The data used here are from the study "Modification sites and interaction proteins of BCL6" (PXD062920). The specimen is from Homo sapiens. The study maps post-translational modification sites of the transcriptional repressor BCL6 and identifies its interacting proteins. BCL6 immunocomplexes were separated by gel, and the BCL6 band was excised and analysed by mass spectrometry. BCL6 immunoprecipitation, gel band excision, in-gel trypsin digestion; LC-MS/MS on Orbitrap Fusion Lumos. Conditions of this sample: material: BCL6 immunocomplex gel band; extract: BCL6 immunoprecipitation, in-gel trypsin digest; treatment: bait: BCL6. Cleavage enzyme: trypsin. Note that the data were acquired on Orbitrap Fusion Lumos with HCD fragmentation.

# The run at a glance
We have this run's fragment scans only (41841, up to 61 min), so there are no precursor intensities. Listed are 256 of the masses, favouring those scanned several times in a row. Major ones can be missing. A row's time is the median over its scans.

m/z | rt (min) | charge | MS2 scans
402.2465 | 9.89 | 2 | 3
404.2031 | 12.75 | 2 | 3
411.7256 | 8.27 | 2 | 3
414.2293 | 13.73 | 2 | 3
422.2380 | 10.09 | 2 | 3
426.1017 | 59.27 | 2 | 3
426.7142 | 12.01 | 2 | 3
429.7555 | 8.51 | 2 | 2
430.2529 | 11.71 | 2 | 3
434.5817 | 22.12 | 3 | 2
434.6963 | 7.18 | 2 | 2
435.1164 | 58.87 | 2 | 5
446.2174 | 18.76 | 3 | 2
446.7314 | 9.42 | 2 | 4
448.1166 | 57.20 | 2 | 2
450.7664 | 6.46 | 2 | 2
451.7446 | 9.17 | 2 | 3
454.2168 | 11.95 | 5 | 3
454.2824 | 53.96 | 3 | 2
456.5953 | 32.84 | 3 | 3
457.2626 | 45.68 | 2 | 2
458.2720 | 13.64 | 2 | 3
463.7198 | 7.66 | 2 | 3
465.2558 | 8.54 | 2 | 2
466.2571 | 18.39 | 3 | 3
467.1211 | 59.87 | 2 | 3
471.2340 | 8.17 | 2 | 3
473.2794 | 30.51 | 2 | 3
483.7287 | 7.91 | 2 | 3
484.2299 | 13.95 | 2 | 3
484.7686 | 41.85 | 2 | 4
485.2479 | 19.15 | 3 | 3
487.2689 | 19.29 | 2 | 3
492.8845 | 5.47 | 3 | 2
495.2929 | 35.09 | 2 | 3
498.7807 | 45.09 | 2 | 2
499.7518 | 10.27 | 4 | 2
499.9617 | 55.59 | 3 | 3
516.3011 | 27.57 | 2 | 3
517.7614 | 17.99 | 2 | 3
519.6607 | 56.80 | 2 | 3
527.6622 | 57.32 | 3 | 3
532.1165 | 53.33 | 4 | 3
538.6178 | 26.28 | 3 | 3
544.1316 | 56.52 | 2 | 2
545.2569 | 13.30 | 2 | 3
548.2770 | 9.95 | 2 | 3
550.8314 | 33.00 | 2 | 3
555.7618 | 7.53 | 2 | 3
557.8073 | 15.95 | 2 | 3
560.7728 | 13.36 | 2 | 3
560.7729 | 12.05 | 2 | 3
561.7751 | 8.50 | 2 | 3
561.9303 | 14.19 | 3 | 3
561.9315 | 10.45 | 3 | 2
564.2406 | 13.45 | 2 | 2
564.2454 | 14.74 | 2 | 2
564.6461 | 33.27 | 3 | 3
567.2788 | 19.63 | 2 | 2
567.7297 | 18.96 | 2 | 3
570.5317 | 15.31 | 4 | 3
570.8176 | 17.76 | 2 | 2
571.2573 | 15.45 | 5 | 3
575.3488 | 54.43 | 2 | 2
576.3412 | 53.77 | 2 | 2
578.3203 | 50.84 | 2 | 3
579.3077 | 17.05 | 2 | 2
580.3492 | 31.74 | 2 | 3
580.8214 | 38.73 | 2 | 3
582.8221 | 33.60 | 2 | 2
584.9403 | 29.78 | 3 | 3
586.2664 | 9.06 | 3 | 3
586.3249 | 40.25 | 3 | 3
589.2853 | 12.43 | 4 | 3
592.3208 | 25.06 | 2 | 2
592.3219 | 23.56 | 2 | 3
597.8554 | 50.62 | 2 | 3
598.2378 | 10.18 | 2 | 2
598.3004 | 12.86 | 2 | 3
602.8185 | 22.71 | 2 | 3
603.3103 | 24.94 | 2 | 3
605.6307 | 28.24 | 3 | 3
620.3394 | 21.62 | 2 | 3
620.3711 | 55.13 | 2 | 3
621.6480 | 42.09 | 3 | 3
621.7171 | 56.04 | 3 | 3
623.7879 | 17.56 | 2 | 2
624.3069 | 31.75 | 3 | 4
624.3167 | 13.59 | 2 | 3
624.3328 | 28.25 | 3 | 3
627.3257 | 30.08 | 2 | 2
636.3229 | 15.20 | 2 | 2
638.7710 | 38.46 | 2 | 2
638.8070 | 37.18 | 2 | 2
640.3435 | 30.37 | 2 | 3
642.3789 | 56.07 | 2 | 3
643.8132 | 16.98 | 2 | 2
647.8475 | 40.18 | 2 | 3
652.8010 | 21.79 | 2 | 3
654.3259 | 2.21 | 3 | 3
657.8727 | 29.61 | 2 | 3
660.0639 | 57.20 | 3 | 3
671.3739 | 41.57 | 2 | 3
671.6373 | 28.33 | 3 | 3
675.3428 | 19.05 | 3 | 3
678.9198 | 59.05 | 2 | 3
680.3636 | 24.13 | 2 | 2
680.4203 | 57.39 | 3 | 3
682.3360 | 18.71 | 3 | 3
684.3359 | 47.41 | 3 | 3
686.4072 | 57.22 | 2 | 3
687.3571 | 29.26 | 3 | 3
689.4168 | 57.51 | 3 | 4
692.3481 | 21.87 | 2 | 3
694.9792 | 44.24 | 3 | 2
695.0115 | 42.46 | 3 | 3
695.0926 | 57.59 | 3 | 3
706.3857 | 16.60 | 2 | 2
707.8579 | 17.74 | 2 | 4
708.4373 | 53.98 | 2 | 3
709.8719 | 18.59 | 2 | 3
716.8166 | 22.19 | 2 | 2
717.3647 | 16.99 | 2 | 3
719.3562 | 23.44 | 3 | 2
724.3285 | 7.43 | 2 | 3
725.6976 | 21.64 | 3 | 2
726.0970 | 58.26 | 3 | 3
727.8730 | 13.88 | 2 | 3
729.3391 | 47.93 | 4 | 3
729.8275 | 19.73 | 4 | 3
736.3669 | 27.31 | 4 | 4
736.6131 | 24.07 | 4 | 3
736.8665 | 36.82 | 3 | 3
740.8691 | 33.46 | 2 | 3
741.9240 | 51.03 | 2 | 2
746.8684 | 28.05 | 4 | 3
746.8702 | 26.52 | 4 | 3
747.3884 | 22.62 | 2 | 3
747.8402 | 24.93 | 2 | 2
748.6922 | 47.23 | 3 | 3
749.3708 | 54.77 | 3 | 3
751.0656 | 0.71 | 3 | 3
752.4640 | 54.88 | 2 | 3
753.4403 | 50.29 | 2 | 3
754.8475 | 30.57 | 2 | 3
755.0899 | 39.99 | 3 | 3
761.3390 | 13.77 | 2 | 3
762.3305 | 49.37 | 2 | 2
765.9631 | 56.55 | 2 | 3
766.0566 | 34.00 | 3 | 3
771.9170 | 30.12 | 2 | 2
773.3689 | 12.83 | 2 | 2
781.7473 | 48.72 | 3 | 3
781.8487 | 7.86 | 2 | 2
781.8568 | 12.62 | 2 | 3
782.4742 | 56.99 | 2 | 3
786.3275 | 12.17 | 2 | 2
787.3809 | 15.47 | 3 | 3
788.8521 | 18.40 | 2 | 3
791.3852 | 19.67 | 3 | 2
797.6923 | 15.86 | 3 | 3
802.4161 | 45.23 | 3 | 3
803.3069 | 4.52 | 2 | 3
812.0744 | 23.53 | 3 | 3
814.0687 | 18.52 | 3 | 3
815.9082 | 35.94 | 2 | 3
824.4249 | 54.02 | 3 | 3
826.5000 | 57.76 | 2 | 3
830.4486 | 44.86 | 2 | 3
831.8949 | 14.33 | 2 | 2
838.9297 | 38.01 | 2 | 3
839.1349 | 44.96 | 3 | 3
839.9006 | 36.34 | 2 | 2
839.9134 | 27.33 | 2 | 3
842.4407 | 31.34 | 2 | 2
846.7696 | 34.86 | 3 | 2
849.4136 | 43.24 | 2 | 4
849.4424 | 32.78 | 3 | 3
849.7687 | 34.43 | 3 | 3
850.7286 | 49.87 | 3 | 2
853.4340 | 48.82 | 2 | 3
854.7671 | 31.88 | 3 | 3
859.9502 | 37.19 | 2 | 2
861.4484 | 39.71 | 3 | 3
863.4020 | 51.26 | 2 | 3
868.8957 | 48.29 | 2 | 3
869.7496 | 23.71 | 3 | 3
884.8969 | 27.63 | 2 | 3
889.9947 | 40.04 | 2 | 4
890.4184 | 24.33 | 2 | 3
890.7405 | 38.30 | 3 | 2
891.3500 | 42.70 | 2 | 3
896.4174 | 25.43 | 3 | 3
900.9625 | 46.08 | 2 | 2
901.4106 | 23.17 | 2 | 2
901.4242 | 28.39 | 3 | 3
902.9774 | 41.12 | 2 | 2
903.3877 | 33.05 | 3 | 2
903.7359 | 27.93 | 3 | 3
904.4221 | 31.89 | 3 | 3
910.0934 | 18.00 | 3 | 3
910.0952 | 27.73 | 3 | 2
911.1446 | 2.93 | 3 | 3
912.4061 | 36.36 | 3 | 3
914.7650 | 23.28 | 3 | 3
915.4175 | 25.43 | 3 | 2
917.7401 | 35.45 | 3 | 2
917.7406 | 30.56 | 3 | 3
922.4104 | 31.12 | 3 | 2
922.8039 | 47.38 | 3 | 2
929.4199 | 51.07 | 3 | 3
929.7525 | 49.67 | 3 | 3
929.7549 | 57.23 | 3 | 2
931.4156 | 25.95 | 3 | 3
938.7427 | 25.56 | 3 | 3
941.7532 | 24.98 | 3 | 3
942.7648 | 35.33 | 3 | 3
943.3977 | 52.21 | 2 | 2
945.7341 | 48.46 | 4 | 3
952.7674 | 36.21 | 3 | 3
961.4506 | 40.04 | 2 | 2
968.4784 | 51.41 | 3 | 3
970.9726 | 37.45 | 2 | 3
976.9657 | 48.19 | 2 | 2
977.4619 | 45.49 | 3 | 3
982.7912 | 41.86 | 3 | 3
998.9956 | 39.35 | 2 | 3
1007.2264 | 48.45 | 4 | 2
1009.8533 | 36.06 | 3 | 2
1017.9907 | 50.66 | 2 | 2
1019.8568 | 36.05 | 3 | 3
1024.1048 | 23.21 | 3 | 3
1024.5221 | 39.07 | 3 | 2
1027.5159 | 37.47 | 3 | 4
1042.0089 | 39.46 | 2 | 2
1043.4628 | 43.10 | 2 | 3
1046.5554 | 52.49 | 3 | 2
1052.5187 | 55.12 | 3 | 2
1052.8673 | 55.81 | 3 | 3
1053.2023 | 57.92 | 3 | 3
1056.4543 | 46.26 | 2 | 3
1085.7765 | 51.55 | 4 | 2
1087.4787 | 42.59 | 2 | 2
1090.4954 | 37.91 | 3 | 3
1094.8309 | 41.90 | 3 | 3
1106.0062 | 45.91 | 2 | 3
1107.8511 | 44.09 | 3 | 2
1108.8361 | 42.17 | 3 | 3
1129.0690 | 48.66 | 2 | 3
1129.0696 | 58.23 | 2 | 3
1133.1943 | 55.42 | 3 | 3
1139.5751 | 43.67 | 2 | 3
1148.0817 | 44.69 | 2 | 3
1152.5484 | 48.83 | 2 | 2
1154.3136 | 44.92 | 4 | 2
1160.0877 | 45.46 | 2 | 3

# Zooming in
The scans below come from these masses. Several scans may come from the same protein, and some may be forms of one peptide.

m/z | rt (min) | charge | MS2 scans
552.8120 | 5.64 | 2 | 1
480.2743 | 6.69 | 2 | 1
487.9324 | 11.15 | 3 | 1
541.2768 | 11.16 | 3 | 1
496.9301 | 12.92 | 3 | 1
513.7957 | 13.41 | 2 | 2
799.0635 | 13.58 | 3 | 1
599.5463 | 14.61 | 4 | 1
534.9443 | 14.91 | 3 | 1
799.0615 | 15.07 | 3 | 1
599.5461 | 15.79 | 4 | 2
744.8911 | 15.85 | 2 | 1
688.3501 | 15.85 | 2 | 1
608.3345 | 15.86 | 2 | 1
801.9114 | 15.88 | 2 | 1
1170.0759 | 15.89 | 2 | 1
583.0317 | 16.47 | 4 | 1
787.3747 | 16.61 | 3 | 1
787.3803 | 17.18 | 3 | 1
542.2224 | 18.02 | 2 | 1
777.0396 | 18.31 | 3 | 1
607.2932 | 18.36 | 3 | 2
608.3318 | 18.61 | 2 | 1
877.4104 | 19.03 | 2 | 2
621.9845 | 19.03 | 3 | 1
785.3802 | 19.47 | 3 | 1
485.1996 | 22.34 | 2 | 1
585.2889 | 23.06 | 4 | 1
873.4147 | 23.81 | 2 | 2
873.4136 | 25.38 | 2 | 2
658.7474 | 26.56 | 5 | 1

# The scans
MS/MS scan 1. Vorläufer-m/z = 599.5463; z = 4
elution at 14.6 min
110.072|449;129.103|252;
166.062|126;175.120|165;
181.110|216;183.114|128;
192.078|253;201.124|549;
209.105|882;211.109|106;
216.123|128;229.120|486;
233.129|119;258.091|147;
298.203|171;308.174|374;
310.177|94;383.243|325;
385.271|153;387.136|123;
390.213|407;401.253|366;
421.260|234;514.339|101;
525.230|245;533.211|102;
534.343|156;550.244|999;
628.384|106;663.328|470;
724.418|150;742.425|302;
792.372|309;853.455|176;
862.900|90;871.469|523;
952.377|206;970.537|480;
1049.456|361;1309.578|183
Best hit: unidentified

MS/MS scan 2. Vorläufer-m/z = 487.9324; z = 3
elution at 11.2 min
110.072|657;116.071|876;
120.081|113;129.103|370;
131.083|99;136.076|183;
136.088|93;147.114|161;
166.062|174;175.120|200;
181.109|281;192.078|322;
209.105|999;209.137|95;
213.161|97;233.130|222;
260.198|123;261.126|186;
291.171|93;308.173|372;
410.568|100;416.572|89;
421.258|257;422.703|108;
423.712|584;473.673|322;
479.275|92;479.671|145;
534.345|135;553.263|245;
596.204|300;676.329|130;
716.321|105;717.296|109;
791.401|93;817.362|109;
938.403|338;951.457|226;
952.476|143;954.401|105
Best hit: AHVLIHTGEKPYP 99%
Source protein: B-cell lymphoma 6 protein (BCL6, P41182) (or a close relative)
Ion assignments: y1 116.07; y7 791.40; b2 209.11; b3 308.17; b4 421.26; b5 534.35; y2-H2O 261.13; a2 181.11; int VL 213.16; immonium H 110.07; immonium Y 136.08

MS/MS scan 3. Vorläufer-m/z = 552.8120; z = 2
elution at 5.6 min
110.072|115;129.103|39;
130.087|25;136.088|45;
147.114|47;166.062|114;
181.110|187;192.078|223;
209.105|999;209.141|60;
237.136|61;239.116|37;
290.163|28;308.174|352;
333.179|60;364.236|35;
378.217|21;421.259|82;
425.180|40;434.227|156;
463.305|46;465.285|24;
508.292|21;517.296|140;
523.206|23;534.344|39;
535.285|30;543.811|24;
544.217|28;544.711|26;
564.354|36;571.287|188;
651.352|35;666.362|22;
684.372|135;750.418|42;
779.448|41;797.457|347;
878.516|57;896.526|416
Compared with scan 2, this peptide measures about 357.17 Da lighter. Shared peaks include scan 2's b2, b3, b4 and b5. Moved by the same mass: scan 2's y7 to 434.23 (y4 here).
Best hit: AHVLIHTGEK 99%
Source protein: B-cell lymphoma 6 protein (BCL6, P41182) (or a close relative)
Ion assignments: y1 147.11; y3 333.18; y4 434.23; y5 571.29; y6 684.37; y7 797.46; y8 896.53; y9++ 517.30; b2 209.11; b3 308.17; b4 421.26; b5 534.34; y1-H2O 129.10; y1-NH3 130.09; y6-H2O 666.36; y7-H2O 779.45; y8-H2O 878.52; y9-H2O++ 508.29; b3-H2O 290.16; a2 181.11; precursor-H2O++ 543.81; int HV-CO 209.14; int HV 237.14; int HT 239.12; int LIH 364.24; int HTGE 425.18; int HVLI 463.31; int LIHT 465.29; immonium H 110.07

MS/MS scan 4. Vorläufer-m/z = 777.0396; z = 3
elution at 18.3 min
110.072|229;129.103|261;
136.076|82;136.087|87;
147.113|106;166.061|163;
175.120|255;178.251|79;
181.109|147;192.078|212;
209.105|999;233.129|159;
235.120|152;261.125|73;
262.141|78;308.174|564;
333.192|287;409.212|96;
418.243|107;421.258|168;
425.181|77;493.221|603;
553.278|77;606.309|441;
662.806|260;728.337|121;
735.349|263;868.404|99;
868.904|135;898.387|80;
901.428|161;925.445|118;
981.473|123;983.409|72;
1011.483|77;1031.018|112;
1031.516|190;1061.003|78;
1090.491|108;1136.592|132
Compared with scan 2, the neutral mass is about 867.32 Da heavier. Shared peaks include that scan's b2, b3 and b4. Moved by the same mass: that scan's y1 to 983.41 (y8 here).
Best hit: AHVLIHTGEKPYPC[Trioxidation]EIC[Carbamidomethyl]GTR 85%; or other 15%
Source protein: B-cell lymphoma 6 protein (BCL6, P41182)
Ion assignments: y1 175.12; y3 333.19; y4 493.22; y5 606.31; y6 735.35; y8 983.41; y15++ 898.39; y17++ 1011.48; y18++ 1061.00; b2 209.11; b3 308.17; b4 421.26; a2 181.11; int PY-CO 233.13; int PY 261.13; int HTGE 425.18; immonium H 110.07; immonium Y 136.08

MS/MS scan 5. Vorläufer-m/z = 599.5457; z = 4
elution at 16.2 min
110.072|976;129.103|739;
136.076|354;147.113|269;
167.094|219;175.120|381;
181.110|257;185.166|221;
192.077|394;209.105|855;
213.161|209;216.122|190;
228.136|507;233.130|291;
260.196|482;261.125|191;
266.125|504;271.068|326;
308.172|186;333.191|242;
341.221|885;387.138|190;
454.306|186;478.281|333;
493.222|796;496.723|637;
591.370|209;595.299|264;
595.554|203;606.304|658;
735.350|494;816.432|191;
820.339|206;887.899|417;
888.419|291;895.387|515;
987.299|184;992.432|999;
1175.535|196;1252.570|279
Best hit: AHVLIH[Carbamidomethyl]TGEKPYPC[Carbamidomethyl]EIC[Carbamidomethyl]GTR 15%; or [Carbamidomethyl]-AHVLIHTGEKPYPC[Carbamidomethyl]EIC[Carbamidomethyl]GTR 15%; or AHVLIHTGE[Carbamidomethyl]KPYPC[Carbamidomethyl]EIC[Carbamidomethyl]GTR 5%; or AHVLIHTGEK[Carbamidomethyl]PYPC[Carbamidomethyl]EIC[Carbamidomethyl]GTR 5%; or other 60%
These differ only in where the modification sits.
Source protein: B-cell lymphoma 6 protein (BCL6, P41182), if the peptide is right
Ion assignments (top candidate): y1 175.12; y3 333.19; y4 493.22; y5 606.30; y6 735.35; y7 895.39; y8 992.43; y8++ 496.72; y10 1252.57; b2 209.11; b3 308.17; a2 181.11; precursor-NH3++++ 595.30; int VL-CO 185.17; int VL 213.16; int PY-CO 233.13; int PY 261.13; int PC[Carbamidomethyl]E 387.14; immonium H 110.07; immonium Y 136.08; precursor-NH3++++ 13C 595.55

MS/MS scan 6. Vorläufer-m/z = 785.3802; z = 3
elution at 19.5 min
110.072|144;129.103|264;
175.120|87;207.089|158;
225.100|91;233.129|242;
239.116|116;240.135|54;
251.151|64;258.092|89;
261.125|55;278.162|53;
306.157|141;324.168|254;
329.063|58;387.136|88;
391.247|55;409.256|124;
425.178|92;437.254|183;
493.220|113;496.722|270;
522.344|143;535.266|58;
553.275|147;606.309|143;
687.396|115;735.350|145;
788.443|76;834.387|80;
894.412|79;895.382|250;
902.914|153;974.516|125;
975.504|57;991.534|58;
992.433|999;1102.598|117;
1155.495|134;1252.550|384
Compared with scan 4, the neutral mass is about 25.02 Da heavier. The peaks in common include that scan's y1, y4, y5 and y6.
Best hit: AH[Oxidation]VLIHTGEKPYPC[Carbamidomethyl]EIC[Carbamidomethyl]GTR 75%; or other 25%
Source protein: B-cell lymphoma 6 protein (BCL6, P41182), if the peptide is right
Ion assignments: y1 175.12; y4 493.22; y5 606.31; y6 735.35; y7 895.38; y8 992.43; y8++ 496.72; y9 1155.50; y10 1252.55; y14++ 834.39; y15++ 902.91; b2 225.10; b3 324.17; b4 437.25; b6 687.40; b7 788.44; b9 974.52; b10 1102.60; b2-H2O 207.09; b3-H2O 306.16; a4 409.26; int PY-CO 233.13; int HT 239.12; int IH 251.15; int PC[Carbamidomethyl] 258.09; int PY 261.13; int PC[Carbamidomethyl]E 387.14; int HTGE 425.18; immonium H 110.07

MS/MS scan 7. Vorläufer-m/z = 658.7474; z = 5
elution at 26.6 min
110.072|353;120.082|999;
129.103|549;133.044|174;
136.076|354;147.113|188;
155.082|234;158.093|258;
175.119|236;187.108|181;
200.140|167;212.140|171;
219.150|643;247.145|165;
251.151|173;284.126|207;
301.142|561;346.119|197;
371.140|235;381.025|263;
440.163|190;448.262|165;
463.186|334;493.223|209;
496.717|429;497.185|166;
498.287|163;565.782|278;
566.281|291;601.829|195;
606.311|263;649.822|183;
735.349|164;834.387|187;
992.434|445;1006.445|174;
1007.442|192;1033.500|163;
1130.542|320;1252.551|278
Best hit: FVQVAHLRAHVLIHTGEKPYPC[Carbamidomethyl]EIC[Carbamidomethyl]GTR as its M+1 isotope 90%
Source protein: B-cell lymphoma 6 protein (BCL6, P41182)
Ion assignments: y1 175.12; y4 493.22; y5 606.31; y6 735.35; y8 992.43; y8++ 496.72; y10 1252.55; y14++ 834.39; b2 247.15; y1-NH3 158.09; a2 219.15; int HL 251.15; immonium H 110.07; immonium F 120.08; immonium C(cam) 133.04; immonium Y 136.08

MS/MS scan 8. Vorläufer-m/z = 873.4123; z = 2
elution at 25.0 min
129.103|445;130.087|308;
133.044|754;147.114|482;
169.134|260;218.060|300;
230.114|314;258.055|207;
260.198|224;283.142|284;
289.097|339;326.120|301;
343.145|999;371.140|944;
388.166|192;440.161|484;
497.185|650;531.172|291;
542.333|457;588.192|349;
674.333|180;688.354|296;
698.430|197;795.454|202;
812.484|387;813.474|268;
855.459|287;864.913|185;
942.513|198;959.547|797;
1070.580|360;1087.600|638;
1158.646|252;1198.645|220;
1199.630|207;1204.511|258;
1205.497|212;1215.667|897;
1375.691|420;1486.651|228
Best hit: C[Carbamidomethyl]N[Ammonia-loss]IC[Carbamidomethyl]GAQFNRPANLK 75%; or other 25%
Source protein: B-cell lymphoma 6 protein (BCL6, P41182), if the peptide is right
Ion assignments: y1 147.11; y2 260.20; y5 542.33; y6 698.43; y7 812.48; y8 959.55; y9 1087.60; y10 1158.65; y11 1215.67; y12 1375.69; y12++ 688.35; b2 258.06; b3 371.14; b4 531.17; b5 588.19; b10 1204.51; b13 1486.65; y1-H2O 129.10; y1-NH3 130.09; y7-NH3 795.45; y8-NH3 942.51; y9-NH3 1070.58; y11-NH3 1198.65; a1 133.04; a3 343.15; precursor-NH3++ 864.91; int C[Carbamidomethyl]G 218.06; int PAN 283.14; int C[Carbamidomethyl]GA 289.10

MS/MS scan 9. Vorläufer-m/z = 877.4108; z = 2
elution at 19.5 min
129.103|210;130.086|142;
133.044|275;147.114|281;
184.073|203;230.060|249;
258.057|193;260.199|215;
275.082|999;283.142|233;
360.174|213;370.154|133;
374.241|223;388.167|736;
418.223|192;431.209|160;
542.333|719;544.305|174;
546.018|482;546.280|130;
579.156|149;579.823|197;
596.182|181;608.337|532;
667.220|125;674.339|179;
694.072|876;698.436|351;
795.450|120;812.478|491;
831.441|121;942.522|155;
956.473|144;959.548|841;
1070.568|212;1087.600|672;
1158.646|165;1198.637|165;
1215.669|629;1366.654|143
Best hit: C[Carbamidomethyl]NIC[Trioxidation]GAQFNRPANLK 90%
Source protein: B-cell lymphoma 6 protein (BCL6, P41182)
Ion assignments: y1 147.11; y2 260.20; y3 374.24; y5 542.33; y6 698.44; y7 812.48; y8 959.55; y9 1087.60; y9++ 544.31; y10 1158.65; y10++ 579.82; y11 1215.67; y11++ 608.34; y12 1366.65; b2 275.08; b3 388.17; b5 596.18; b6 667.22; y1-H2O 129.10; y1-NH3 130.09; y7-NH3 795.45; y8-NH3 942.52; y9-NH3 1070.57; y11-NH3 1198.64; b2-NH3 258.06; b3-H2O 370.15; b5-NH3 579.16; a1 133.04; a3 360.17; int PAN 283.14; int FNR 418.22; int QFNR 546.28

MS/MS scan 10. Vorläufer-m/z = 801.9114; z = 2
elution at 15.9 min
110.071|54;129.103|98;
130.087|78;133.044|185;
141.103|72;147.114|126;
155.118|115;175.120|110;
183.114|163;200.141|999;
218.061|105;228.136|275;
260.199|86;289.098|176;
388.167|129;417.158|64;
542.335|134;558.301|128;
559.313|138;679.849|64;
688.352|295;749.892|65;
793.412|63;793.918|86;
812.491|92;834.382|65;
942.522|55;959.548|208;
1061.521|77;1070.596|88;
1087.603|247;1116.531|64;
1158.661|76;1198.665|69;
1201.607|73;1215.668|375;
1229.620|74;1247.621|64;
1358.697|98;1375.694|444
Compared with scan 9, this peptide measures about 151.00 Da lighter. Recurring here: that scan's y1, y2, y5, y8, y9 and y11.
Best hit: NIC[Carbamidomethyl]GAQFNRPANLK 99%
Source protein: B-cell lymphoma 6 protein (BCL6, P41182)
Ion assignments: y1 147.11; y2 260.20; y5 542.34; y8 959.55; y9 1087.60; y11 1215.67; y12 1375.69; y12++ 688.35; b2 228.14; b3 388.17; y1-H2O 129.10; y1-NH3 130.09; y8-NH3 942.52; a2 200.14; int C[Carbamidomethyl]G 218.06; int C[Carbamidomethyl]GA 289.10; int C[Carbamidomethyl]GAQ 417.16; immonium C(cam) 133.04

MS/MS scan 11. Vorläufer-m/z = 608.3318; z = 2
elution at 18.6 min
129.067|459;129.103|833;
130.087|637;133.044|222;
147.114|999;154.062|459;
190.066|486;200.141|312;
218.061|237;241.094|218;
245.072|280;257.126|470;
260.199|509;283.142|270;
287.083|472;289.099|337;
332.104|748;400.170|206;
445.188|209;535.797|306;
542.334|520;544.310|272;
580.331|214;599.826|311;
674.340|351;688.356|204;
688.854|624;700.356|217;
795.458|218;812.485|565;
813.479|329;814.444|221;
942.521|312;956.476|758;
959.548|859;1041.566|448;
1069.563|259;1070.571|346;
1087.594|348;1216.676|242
Against scan 10, the neutral mass is about 387.16 Da lighter. The peaks in common include scan 10's y1, y2, y5 and y8.
Best hit: GAQFNRPANLK 99%
Source protein: B-cell lymphoma 6 protein (BCL6, P41182)
Ion assignments: y1 147.11; y2 260.20; y5 542.33; y7 812.49; y8 959.55; y9++ 544.31; b2 129.07; b3 257.13; b6 674.34; b9 956.48; b10 1069.56; y1-H2O 129.10; y1-NH3 130.09; y7-NH3 795.46; y8-NH3 942.52; y9-NH3++ 535.80; a10 1041.57; precursor-NH3++ 599.83; int PAN 283.14; b10 13C 1070.57

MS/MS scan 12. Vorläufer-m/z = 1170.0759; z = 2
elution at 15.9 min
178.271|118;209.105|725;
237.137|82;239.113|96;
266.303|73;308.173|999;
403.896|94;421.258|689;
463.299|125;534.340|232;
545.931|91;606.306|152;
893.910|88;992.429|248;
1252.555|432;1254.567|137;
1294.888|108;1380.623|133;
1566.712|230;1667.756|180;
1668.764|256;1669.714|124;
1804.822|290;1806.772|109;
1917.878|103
Best hit: AHVLIHTGEKPYPC[Carbamidomethyl]EIC[Carbamidomethyl]GTR as its M+1 isotope 99%
Source protein: B-cell lymphoma 6 protein (BCL6, P41182)
Ion assignments: y5 606.31; y8 992.43; y10 1252.56; y13 1566.71; y14 1667.76; y15 1804.82; b2 209.11; b3 308.17; b4 421.26; b5 534.34; y15-H2O++ 893.91; int HV 237.14; int HT 239.11; y14 13C 1668.76

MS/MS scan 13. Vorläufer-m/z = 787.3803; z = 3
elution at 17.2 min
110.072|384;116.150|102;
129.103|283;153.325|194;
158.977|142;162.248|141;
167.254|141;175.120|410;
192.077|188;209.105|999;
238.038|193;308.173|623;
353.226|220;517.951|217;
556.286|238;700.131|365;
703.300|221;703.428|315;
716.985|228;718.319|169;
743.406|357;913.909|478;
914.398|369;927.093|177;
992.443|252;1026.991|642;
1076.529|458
Best hit: AHVLIHTGEKPYPC[Carbamidomethyl]EIC[Carbamidomethyl]GTR with a sodium ion in place of a proton (+21.982 Da) (unlocalised) 40%; or other 60%
Source protein: B-cell lymphoma 6 protein (BCL6, P41182), if the peptide is right
Ion assignments: y1 175.12; y8 992.44; y15++ 913.91; y17++ 1026.99; y18++ 1076.53; b2 209.11; b3 308.17; y6-NH3 718.32; immonium H 110.07

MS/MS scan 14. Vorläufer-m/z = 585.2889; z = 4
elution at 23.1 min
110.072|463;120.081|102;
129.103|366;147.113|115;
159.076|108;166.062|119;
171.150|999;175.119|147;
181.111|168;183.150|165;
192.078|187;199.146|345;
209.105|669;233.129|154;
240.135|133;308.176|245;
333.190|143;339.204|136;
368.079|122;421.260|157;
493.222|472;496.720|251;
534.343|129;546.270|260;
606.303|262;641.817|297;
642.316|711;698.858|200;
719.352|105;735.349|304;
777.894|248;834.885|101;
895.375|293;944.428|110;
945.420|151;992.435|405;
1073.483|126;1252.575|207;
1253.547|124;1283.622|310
Compared with scan 4, this peptide measures about 9.03 Da heavier. Recurring here: that scan's b2, b3, b4, y1, y3, y4, y5 and y6. Moved by the same mass: scan 4's y8 to 992.44.
Best hit: AHVLIHTGEKPYPC[Carbamidomethyl]EIC[Carbamidomethyl]GTR 99%
Source protein: B-cell lymphoma 6 protein (BCL6, P41182)
Ion assignments: y1 175.12; y3 333.19; y4 493.22; y5 606.30; y6 735.35; y7 895.38; y8 992.44; y8++ 496.72; b2 209.11; b3 308.18; b4 421.26; b5 534.34; a2 181.11; int TG 159.08; immonium H 110.07

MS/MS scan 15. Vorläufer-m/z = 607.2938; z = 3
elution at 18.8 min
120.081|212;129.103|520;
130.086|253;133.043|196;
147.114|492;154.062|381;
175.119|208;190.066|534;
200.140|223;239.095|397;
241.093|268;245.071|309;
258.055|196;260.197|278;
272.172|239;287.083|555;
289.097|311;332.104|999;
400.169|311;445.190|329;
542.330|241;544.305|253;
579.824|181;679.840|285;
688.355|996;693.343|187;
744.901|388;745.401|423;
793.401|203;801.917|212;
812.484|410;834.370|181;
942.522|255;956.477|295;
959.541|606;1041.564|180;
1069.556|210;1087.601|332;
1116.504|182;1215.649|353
Relative to scan 9, the neutral mass is about 66.05 Da heavier. The peaks in common include that scan's y2, y5, y7, y8, y9, y9++, y10++ and y11.
Best hit: [Carbamidomethyl]-C[Carbamidomethyl]NIC[Carbamidomethyl]GAQFNRPANLK 90%
Source protein: B-cell lymphoma 6 protein (BCL6, P41182)
Ion assignments: y1 147.11; y2 260.20; y5 542.33; y7 812.48; y8 959.54; y9 1087.60; y9++ 544.31; y10++ 579.82; y11 1215.65; y12++ 688.36; y13++ 744.90; y14++ 801.92; b2 332.10; b3 445.19; y1-H2O 129.10; y1-NH3 130.09; y8-NH3 942.52; y12-NH3++ 679.84; y14-NH3++ 793.40; a1 190.07; int C[Carbamidomethyl]GA 289.10; immonium F 120.08; immonium C(cam) 133.04; y13++ 13C 745.40

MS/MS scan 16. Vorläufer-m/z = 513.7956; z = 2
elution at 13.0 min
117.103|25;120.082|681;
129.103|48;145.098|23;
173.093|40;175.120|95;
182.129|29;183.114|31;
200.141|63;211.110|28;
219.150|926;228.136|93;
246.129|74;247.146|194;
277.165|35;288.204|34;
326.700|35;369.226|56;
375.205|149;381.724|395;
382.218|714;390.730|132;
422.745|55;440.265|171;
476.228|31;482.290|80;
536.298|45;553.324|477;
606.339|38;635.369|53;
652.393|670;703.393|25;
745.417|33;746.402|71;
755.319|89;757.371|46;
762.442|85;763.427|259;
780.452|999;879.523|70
Best hit: FVQVAH[Carbamidomethyl]LR 90%
Source protein: B-cell lymphoma 6 protein (BCL6, P41182) (or a close relative)
Ion assignments: y1 175.12; y2 288.20; y3 482.29; y4 553.32; y4++ 277.17; y5 652.39; y5++ 326.70; y6 780.45; y6++ 390.73; y7 879.52; y7++ 440.27; b2 247.15; b3 375.21; y4-NH3 536.30; y5-NH3 635.37; y6-NH3 763.43; y6-NH3++ 382.22; a2 219.15; int VQ-CO 200.14; int VQ 228.14; immonium F 120.08

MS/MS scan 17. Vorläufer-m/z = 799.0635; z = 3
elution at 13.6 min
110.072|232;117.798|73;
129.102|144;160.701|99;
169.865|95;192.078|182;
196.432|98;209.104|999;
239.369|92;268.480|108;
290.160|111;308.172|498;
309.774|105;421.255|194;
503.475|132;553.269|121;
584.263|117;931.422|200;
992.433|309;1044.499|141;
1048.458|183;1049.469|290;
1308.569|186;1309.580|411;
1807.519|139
Best hit: no confident match

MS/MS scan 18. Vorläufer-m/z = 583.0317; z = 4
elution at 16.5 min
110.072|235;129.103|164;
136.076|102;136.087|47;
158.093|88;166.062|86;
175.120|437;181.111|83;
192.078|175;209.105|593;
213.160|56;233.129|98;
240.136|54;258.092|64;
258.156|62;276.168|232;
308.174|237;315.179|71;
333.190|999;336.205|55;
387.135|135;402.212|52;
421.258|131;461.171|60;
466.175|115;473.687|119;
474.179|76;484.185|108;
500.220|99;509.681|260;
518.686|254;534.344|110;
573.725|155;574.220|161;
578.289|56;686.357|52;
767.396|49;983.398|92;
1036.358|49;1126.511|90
The same neutral mass as scan 4, in a different charge state, but 2 min earlier. A modification may sit on another residue here, which would move the fragments between the two sites. Recurring here: scan 4's b2, b3, b4, y1, y3 and y8.
Best hit: AHVLIHTGEKPYPC[Carbamidomethyl]EIC[Trioxidation]GTR 90%
Source protein: B-cell lymphoma 6 protein (BCL6, P41182)
Ion assignments: y1 175.12; y2 276.17; y3 333.19; y4 484.19; y8 983.40; b2 209.11; b3 308.17; b4 421.26; b5 534.34; b6++ 336.21; b7+++ 258.16; b15+++ 578.29; y1-NH3 158.09; y3-H2O 315.18; y4-H2O 466.18; a2 181.11; int VL 213.16; int PC[Carbamidomethyl] 258.09; int PC[Carbamidomethyl]E 387.14; int PC[Carbamidomethyl]EI 500.22; immonium H 110.07; immonium Y 136.08

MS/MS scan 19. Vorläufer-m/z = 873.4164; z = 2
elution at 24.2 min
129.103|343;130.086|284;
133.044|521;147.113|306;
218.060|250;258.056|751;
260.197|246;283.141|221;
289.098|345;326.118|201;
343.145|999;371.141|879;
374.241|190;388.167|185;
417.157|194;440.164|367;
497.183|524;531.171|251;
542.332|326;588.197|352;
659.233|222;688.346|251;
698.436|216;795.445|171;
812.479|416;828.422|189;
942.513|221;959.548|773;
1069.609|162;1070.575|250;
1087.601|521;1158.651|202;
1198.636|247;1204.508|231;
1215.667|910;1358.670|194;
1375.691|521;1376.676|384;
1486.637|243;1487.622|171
Compared with scan 15, this peptide measures about 74.04 Da lighter. Shared peaks include that scan's y1, y2, y5, y7, y8, y9, y11 and y12++. Shifted by that mass: that scan's b2 to 258.06, b3 to 371.14.
Best hit: C[Carbamidomethyl]N[Ammonia-loss]IC[Carbamidomethyl]GAQFNRPANLK 75%; or other 25%
Source protein: B-cell lymphoma 6 protein (BCL6, P41182), if the peptide is right
Ion assignments: y1 147.11; y2 260.20; y3 374.24; y5 542.33; y6 698.44; y7 812.48; y8 959.55; y9 1087.60; y10 1158.65; y11 1215.67; y12 1375.69; y12++ 688.35; b2 258.06; b3 371.14; b4 531.17; b5 588.20; b6 659.23; b10 1204.51; b13 1486.64; y1-H2O 129.10; y1-NH3 130.09; y7-NH3 795.45; y8-NH3 942.51; y9-NH3 1070.58; y11-NH3 1198.64; y12-NH3 1358.67; a1 133.04; a3 343.15; int C[Carbamidomethyl]G 218.06; int PAN 283.14; int C[Carbamidomethyl]GA 289.10; int C[Carbamidomethyl]GAQ 417.16

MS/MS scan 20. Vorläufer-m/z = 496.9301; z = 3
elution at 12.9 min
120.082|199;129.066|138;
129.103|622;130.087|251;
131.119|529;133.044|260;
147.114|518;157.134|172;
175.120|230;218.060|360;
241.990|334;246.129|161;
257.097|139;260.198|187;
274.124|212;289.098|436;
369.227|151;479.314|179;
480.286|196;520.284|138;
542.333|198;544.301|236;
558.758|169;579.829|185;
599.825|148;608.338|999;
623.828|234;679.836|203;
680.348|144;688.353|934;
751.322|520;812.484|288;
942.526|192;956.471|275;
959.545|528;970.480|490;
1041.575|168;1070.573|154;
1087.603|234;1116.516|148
Relative to scan 10, this peptide measures about 114.04 Da lighter. The peaks in common include scan 10's y1, y2, y5, y8, y9 and y12++. Moved by the same mass: scan 10's b3 to 274.12 (b2 here).
Best hit: IC[Carbamidomethyl]GAQFNRPANLK 99%
Source protein: B-cell lymphoma 6 protein (BCL6, P41182)
Ion assignments: y1 147.11; y2 260.20; y5 542.33; y7 812.48; y8 959.55; y8++ 480.29; y9 1087.60; y9++ 544.30; y10++ 579.83; y11++ 608.34; y12++ 688.35; b2 274.12; y1-H2O 129.10; y1-NH3 130.09; y8-NH3 942.53; y9-NH3 1070.57; y11-NH3++ 599.83; y12-NH3++ 679.84; a2 246.13; int GA 129.07; int C[Carbamidomethyl]G 218.06; int C[Carbamidomethyl]GA 289.10; immonium F 120.08; immonium C(cam) 133.04

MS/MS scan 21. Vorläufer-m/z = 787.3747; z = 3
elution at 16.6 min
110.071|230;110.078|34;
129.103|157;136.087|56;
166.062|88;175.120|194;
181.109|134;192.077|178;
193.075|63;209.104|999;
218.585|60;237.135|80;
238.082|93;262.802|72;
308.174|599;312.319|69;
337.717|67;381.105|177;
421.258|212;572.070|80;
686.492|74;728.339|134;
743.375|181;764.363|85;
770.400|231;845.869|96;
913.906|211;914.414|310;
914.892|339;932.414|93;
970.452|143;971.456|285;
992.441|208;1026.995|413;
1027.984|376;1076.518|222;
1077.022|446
Best hit: AHVLIHTGEKPYPC[Carbamidomethyl]EIC[Carbamidomethyl]GTR with a sodium ion in place of a proton (+21.982 Da) (unlocalised) 40%; or other 60%
Source protein: B-cell lymphoma 6 protein (BCL6, P41182), if the peptide is right
Ion assignments: y1 175.12; y8 992.44; y15++ 913.91; y16++ 970.45; y17++ 1027.00; y18++ 1076.52; b2 209.10; b3 308.17; b4 421.26; a2 181.11; int HV 237.14; immonium H 110.07; y15++ 13C 914.41; y18++ 13C 1077.02

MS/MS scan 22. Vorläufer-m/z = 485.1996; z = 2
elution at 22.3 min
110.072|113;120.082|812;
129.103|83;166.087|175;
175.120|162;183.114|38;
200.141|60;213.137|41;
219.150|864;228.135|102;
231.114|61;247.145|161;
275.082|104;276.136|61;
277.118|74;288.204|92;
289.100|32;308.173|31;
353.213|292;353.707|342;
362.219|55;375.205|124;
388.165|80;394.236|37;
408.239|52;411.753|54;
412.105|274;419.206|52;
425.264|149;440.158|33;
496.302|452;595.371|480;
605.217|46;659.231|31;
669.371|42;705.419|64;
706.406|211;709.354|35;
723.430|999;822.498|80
Best hit: C[Carbamidomethyl]NIC[Carbamidomethyl]GAQF 60%; or other 40%
Source protein: B-cell lymphoma 6 protein (BCL6, P41182), if the peptide is right
Ion assignments: y1 166.09; b2 275.08; b3 388.17; b5 605.22; y2-H2O 276.14; y2-NH3 277.12; b6-NH3 659.23; immonium F 120.08

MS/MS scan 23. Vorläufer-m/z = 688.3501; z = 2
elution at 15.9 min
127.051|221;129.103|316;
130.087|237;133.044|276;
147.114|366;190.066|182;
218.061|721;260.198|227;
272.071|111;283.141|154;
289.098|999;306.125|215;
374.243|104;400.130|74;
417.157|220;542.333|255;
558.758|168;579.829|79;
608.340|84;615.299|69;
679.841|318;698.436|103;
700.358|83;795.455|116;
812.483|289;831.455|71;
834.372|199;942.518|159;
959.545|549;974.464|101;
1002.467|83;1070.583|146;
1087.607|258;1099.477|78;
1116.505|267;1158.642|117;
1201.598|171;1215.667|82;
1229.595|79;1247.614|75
Compared with scan 20, the neutral mass is about 113.08 Da lighter. The peaks in common include that scan's y1, y2, y5, y7, y8, y9, y10++ and y11++.
Best hit: C[Carbamidomethyl]GAQFNRPANLK 99%
Source protein: B-cell lymphoma 6 protein (BCL6, P41182)
Ion assignments: y1 147.11; y2 260.20; y3 374.24; y5 542.33; y6 698.44; y7 812.48; y8 959.55; y9 1087.61; y10 1158.64; y10++ 579.83; y11 1215.67; y11++ 608.34; b2 218.06; b3 289.10; b4 417.16; b7 834.37; b9 1002.47; b10 1116.51; b10++ 558.76; b11 1229.60; b11++ 615.30; y1-H2O 129.10; y1-NH3 130.09; y7-NH3 795.46; y8-NH3 942.52; y9-NH3 1070.58; b4-NH3 400.13; b10-NH3 1099.48; a1 133.04; a2 190.07; a9 974.46; a11 1201.60; precursor-NH3++ 679.84; int PAN 283.14

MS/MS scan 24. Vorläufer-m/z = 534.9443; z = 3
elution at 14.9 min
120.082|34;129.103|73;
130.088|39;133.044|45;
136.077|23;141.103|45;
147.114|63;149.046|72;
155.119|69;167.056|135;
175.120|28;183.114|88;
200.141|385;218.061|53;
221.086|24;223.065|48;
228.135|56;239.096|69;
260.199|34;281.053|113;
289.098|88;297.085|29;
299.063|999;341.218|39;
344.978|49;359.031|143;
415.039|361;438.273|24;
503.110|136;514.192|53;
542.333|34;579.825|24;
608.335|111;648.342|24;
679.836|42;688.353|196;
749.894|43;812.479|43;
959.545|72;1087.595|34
Same neutral mass as scan 10, in a different charge state. The peaks in common include that scan's b2, y1, y2, y5, y8, y9 and y12++.
Best hit: NIC[Carbamidomethyl]GAQFNRPANLK 99%
Source protein: B-cell lymphoma 6 protein (BCL6, P41182)
Ion assignments: y1 147.11; y2 260.20; y5 542.33; y7 812.48; y8 959.55; y9 1087.60; y10++ 579.83; y11++ 608.34; y12++ 688.35; b2 228.14; y1-H2O 129.10; y1-NH3 130.09; y12-NH3++ 679.84; a2 200.14; int C[Carbamidomethyl]GA 289.10; immonium F 120.08; immonium C(cam) 133.04

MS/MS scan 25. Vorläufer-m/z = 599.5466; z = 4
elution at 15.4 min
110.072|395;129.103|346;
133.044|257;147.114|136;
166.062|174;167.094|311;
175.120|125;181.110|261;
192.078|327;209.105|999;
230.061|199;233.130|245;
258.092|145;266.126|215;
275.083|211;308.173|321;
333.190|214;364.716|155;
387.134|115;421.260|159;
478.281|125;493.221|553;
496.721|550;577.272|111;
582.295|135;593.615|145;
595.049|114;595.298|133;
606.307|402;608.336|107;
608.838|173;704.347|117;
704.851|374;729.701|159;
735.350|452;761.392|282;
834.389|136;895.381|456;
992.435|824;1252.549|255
Against scan 14, this peptide measures about 57.03 Da heavier. Shared peaks include that scan's y1, y3, y4, y5, y6, y7, y8 and y8++.
Best hit: AHVLIH[Carbamidomethyl]TGEKPYPC[Carbamidomethyl]EIC[Carbamidomethyl]GTR 70%; or other 30%
Source protein: B-cell lymphoma 6 protein (BCL6, P41182), if the peptide is right
Ion assignments: y1 175.12; y3 333.19; y4 493.22; y5 606.31; y6 735.35; y7 895.38; y8 992.44; y8++ 496.72; y10 1252.55; y14++ 834.39; y18+++ 729.70; b2 209.11; b3 308.17; b4 421.26; b6++ 364.72; a2 181.11; precursor-H2O++++ 595.05; precursor-NH3++++ 595.30; int PC[Carbamidomethyl] 258.09; int PC[Carbamidomethyl]E 387.13; immonium H 110.07; immonium C(cam) 133.04

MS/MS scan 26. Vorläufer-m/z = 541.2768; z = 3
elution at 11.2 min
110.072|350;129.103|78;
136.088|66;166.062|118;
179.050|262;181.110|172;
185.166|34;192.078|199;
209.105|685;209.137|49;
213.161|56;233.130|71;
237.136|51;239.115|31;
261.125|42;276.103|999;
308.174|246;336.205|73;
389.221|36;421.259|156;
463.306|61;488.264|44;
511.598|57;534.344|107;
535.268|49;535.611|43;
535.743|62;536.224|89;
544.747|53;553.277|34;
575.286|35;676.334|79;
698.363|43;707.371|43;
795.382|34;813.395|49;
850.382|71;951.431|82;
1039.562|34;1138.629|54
Relative to scan 2, the neutral mass is about 160.03 Da heavier. Recurring here: that scan's b2, b3, b4 and b5. Shifted by that mass: scan 2's y1 to 276.10 (y2 here), y7 to 951.43 (y8 here).
Best hit: AHVLIHTGEKPYPC[Carbamidomethyl] 99%
Source protein: B-cell lymphoma 6 protein (BCL6, P41182) (or a close relative)
Ion assignments: y1 179.05; y2 276.10; y4 536.22; y7 850.38; y8 951.43; y9++ 544.75; y12++ 707.37; b2 209.11; b3 308.17; b4 421.26; b5 534.34; b6++ 336.21; y9-H2O++ 535.74; y12-H2O++ 698.36; a2 181.11; int VL-CO 185.17; int VL 213.16; int PY-CO 233.13; int HV 237.14; int HT 239.12; int PY 261.13; int KPY 389.22; int HVLI 463.31; immonium H 110.07

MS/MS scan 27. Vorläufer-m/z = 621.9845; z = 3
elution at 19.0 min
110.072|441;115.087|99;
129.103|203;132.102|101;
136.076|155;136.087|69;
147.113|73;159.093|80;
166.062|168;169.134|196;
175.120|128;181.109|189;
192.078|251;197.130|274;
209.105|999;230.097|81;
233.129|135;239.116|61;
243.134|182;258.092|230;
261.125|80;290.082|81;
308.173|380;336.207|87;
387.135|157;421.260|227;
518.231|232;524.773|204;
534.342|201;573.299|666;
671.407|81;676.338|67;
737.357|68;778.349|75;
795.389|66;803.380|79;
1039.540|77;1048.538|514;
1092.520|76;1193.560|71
Against scan 26, the neutral mass is about 242.12 Da heavier. The peaks in common include scan 26's b2, b3, b4, b5 and b6++. Moved by the same mass: that scan's y2 to 518.23 (y4 here), y4 to 778.35 (y6 here), y7 to 1092.52 (y9 here), y8 to 1193.56 (y10 here).
Best hit: AHVLIHTGEKPYPC[Carbamidomethyl]EI 99%
Source protein: B-cell lymphoma 6 protein (BCL6, P41182)
Ion assignments: y1 132.10; y4 518.23; y6 778.35; y9 1092.52; y10 1193.56; b2 209.11; b3 308.17; b4 421.26; b5 534.34; b6 671.41; b6++ 336.21; y2-H2O 243.13; a2 181.11; int PC[Carbamidomethyl]-CO 230.10; int PY-CO 233.13; int HT 239.12; int PC[Carbamidomethyl] 258.09; int PY 261.13; int C[Carbamidomethyl]E 290.08; int PC[Carbamidomethyl]E 387.14; immonium H 110.07; immonium Y 136.08

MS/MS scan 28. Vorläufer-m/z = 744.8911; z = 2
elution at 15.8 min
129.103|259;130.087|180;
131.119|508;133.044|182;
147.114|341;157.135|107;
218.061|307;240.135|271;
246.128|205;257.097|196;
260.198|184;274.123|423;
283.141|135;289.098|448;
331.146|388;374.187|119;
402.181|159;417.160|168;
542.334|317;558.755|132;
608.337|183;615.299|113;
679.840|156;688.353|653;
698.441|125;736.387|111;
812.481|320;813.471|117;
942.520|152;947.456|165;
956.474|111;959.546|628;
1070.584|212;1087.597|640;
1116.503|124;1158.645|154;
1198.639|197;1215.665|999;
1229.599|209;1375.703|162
The same neutral mass as scan 20, in a different charge state, but 3 min later. Shared peaks include that scan's y1, y2, y5, y7, y8, y9, y11++ and y12++.
Best hit: IC[Carbamidomethyl]GAQFNRPANLK 99%
Source protein: B-cell lymphoma 6 protein (BCL6, P41182)
Ion assignments: y1 147.11; y2 260.20; y5 542.33; y6 698.44; y7 812.48; y8 959.55; y9 1087.60; y10 1158.65; y11 1215.67; y11++ 608.34; y12 1375.70; y12++ 688.35; b2 274.12; b3 331.15; b4 402.18; b8 947.46; b11 1229.60; b11++ 615.30; y1-H2O 129.10; y1-NH3 130.09; y8-NH3 942.52; y9-NH3 1070.58; y11-NH3 1198.64; y12-NH3++ 679.84; a2 246.13; a4 374.19; precursor-NH3++ 736.39; int C[Carbamidomethyl]G 218.06; int PAN 283.14; int C[Carbamidomethyl]GA 289.10; int C[Carbamidomethyl]GAQ 417.16; immonium C(cam) 133.04

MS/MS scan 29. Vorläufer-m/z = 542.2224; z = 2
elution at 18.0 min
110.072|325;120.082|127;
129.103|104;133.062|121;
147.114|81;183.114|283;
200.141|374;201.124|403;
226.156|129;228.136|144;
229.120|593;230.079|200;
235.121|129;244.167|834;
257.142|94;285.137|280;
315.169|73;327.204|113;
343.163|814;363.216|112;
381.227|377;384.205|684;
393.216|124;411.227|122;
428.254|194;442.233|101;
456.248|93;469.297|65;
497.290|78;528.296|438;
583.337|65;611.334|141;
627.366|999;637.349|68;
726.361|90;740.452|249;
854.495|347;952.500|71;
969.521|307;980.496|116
Best hit: C[Carbamidomethyl]NIC[Carbamidomethyl]GAQFN 30%; or other 70%
Source protein: B-cell lymphoma 6 protein (BCL6, P41182), if the peptide is right
Ion assignments: y1 133.06; immonium F 120.08

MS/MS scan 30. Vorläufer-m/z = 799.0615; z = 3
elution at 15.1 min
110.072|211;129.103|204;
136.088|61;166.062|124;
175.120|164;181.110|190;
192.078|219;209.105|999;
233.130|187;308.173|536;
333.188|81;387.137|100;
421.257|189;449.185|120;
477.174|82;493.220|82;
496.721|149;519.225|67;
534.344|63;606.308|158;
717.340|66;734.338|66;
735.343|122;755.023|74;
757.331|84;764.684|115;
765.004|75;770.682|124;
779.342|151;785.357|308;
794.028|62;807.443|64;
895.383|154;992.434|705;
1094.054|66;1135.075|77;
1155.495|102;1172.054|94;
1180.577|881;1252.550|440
Best hit: AHVLIH[Carbamidomethyl]TGEKPYPC[Carbamidomethyl]EIC[Carbamidomethyl]GTR 35%; or AHVLIHTGE[Carbamidomethyl]KPYPC[Carbamidomethyl]EIC[Carbamidomethyl]GTR 20%; or AHVLIHTGEK[Carbamidomethyl]PYPC[Carbamidomethyl]EIC[Carbamidomethyl]GTR 20%; or other 25%
These differ only in where the modification sits.
Source protein: B-cell lymphoma 6 protein (BCL6, P41182), if the peptide is right
Ion assignments (top candidate): y1 175.12; y3 333.19; y4 493.22; y5 606.31; y6 735.34; y7 895.38; y8 992.43; y8++ 496.72; y9 1155.50; y10 1252.55; y18++ 1094.05; b2 209.11; b3 308.17; b4 421.26; b5 534.34; y6-H2O 717.34; a2 181.11; int PC[Carbamidomethyl]E 387.14; immonium H 110.07

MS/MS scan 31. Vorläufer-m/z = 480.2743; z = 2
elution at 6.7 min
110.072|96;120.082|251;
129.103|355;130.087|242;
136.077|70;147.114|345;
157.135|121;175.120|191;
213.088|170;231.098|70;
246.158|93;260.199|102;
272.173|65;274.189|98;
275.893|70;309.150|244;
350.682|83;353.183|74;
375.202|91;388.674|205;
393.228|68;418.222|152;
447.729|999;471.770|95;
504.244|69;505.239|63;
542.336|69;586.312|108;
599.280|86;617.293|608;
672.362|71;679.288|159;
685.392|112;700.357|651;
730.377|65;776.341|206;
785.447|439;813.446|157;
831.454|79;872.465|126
Against scan 11, the neutral mass is about 256.12 Da lighter. Shared peaks include that scan's y1, y2 and y5. Moved by the same mass: scan 11's b6 to 418.22 (b3 here), b9 to 700.36 (b6 here), b10 to 813.45 (b7 here).
Best hit: FNRPANLK 95%
Source protein: B-cell lymphoma 6 protein (BCL6, P41182) (or a close relative)
Ion assignments: y1 147.11; y2 260.20; y5 542.34; b3 418.22; b5 586.31; b6 700.36; b6++ 350.68; b7 813.45; y1-H2O 129.10; y1-NH3 130.09; a6 672.36; a7 785.45; immonium F 120.08

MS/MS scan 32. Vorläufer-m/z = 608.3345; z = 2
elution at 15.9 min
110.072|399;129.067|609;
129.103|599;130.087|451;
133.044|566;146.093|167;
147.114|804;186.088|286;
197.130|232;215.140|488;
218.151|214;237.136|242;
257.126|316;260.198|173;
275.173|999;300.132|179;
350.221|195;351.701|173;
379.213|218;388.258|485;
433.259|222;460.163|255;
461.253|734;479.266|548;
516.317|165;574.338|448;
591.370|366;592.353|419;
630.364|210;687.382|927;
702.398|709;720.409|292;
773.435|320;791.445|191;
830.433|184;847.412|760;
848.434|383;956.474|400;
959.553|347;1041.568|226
The same precursor as scan 11, but 3 min earlier. The peaks in common include scan 11's b2, b3, b9, y1, y2 and y8.
Best hit: GAQFNRPANLK 70%; or other 30%
Source protein: B-cell lymphoma 6 protein (BCL6, P41182), if the peptide is right
Ion assignments: y1 147.11; y2 260.20; y8 959.55; b2 129.07; b3 257.13; b9 956.47; y1-H2O 129.10; y1-NH3 130.09

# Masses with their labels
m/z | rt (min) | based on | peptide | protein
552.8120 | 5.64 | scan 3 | AHVLIHTGEK | BCL6 (or a close relative)
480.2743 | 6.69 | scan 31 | FNRPANLK | BCL6 (or a close relative)
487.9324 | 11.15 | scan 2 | AHVLIHTGEKPYP | BCL6 (or a close relative)
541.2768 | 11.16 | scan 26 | AHVLIHTGEKPYPC[Carbamidomethyl] | BCL6 (or a close relative)
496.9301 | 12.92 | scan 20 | IC[Carbamidomethyl]GAQFNRPANLK | BCL6
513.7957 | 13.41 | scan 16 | FVQVAH[Carbamidomethyl]LR | BCL6 (or a close relative)
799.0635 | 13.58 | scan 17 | unassigned | -
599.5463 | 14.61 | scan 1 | unassigned | -
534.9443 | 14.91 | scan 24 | NIC[Carbamidomethyl]GAQFNRPANLK | BCL6
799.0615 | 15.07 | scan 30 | AHVLIH[Carbamidomethyl]TGEKPYPC[Carbamidomethyl]EIC[Carbamidomethyl]GTR (only a guess) | BCL6, if the peptide is right
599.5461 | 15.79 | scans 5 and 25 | AHVLIH[Carbamidomethyl]TGEKPYPC[Carbamidomethyl]EIC[Carbamidomethyl]GTR (uncertain) | BCL6, if the peptide is right
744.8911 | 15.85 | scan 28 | IC[Carbamidomethyl]GAQFNRPANLK | BCL6
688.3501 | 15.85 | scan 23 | C[Carbamidomethyl]GAQFNRPANLK | BCL6
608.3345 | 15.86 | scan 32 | GAQFNRPANLK (uncertain) | BCL6, if the peptide is right
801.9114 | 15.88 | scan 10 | NIC[Carbamidomethyl]GAQFNRPANLK | BCL6
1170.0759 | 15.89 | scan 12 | AHVLIHTGEKPYPC[Carbamidomethyl]EIC[Carbamidomethyl]GTR as its M+1 isotope | BCL6
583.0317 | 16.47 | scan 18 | AHVLIHTGEKPYPC[Carbamidomethyl]EIC[Trioxidation]GTR | BCL6
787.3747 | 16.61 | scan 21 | AHVLIHTGEKPYPC[Carbamidomethyl]EIC[Carbamidomethyl]GTR, carrying a sodium ion in place of a proton (+21.982 Da) at an undetermined site (only a guess) | BCL6, if the peptide is right
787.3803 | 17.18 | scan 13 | AHVLIHTGEKPYPC[Carbamidomethyl]EIC[Carbamidomethyl]GTR, carrying a sodium ion in place of a proton (+21.982 Da) at an undetermined site (only a guess) | BCL6, if the peptide is right
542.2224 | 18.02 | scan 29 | C[Carbamidomethyl]NIC[Carbamidomethyl]GAQFN (only a guess) | BCL6, if the peptide is right
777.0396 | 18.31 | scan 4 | AHVLIHTGEKPYPC[Trioxidation]EIC[Carbamidomethyl]GTR | BCL6
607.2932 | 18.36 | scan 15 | [Carbamidomethyl]-C[Carbamidomethyl]NIC[Carbamidomethyl]GAQFNRPANLK | BCL6
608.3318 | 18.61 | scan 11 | GAQFNRPANLK | BCL6
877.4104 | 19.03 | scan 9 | C[Carbamidomethyl]NIC[Trioxidation]GAQFNRPANLK | BCL6
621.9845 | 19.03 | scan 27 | AHVLIHTGEKPYPC[Carbamidomethyl]EI | BCL6
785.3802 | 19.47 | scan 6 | AH[Oxidation]VLIHTGEKPYPC[Carbamidomethyl]EIC[Carbamidomethyl]GTR (uncertain) | BCL6, if the peptide is right
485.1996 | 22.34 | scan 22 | C[Carbamidomethyl]NIC[Carbamidomethyl]GAQF (uncertain) | BCL6, if the peptide is right
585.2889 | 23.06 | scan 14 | AHVLIHTGEKPYPC[Carbamidomethyl]EIC[Carbamidomethyl]GTR | BCL6
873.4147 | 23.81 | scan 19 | C[Carbamidomethyl]N[Ammonia-loss]IC[Carbamidomethyl]GAQFNRPANLK (uncertain) | BCL6, if the peptide is right
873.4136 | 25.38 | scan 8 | C[Carbamidomethyl]N[Ammonia-loss]IC[Carbamidomethyl]GAQFNRPANLK (uncertain) | BCL6, if the peptide is right
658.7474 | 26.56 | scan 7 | FVQVAHLRAHVLIHTGEKPYPC[Carbamidomethyl]EIC[Carbamidomethyl]GTR as its M+1 isotope | BCL6

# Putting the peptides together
- Scans 2, 3, 4, 7, 9, 10, 11, 12, 14, 15, 16, 18, 20, 23, 24, 26, 27, 28 and 31: 13 peptides of B-cell lymphoma 6 protein (BCL6, P41182). These scans cover residues 576-590 and 611-638 of its 706 residues. 5 of the peptides could also come from a close relative. Scans 5, 6, 8, 13, 19, 21, 22, 25, 29, 30 and 32 may belong here too.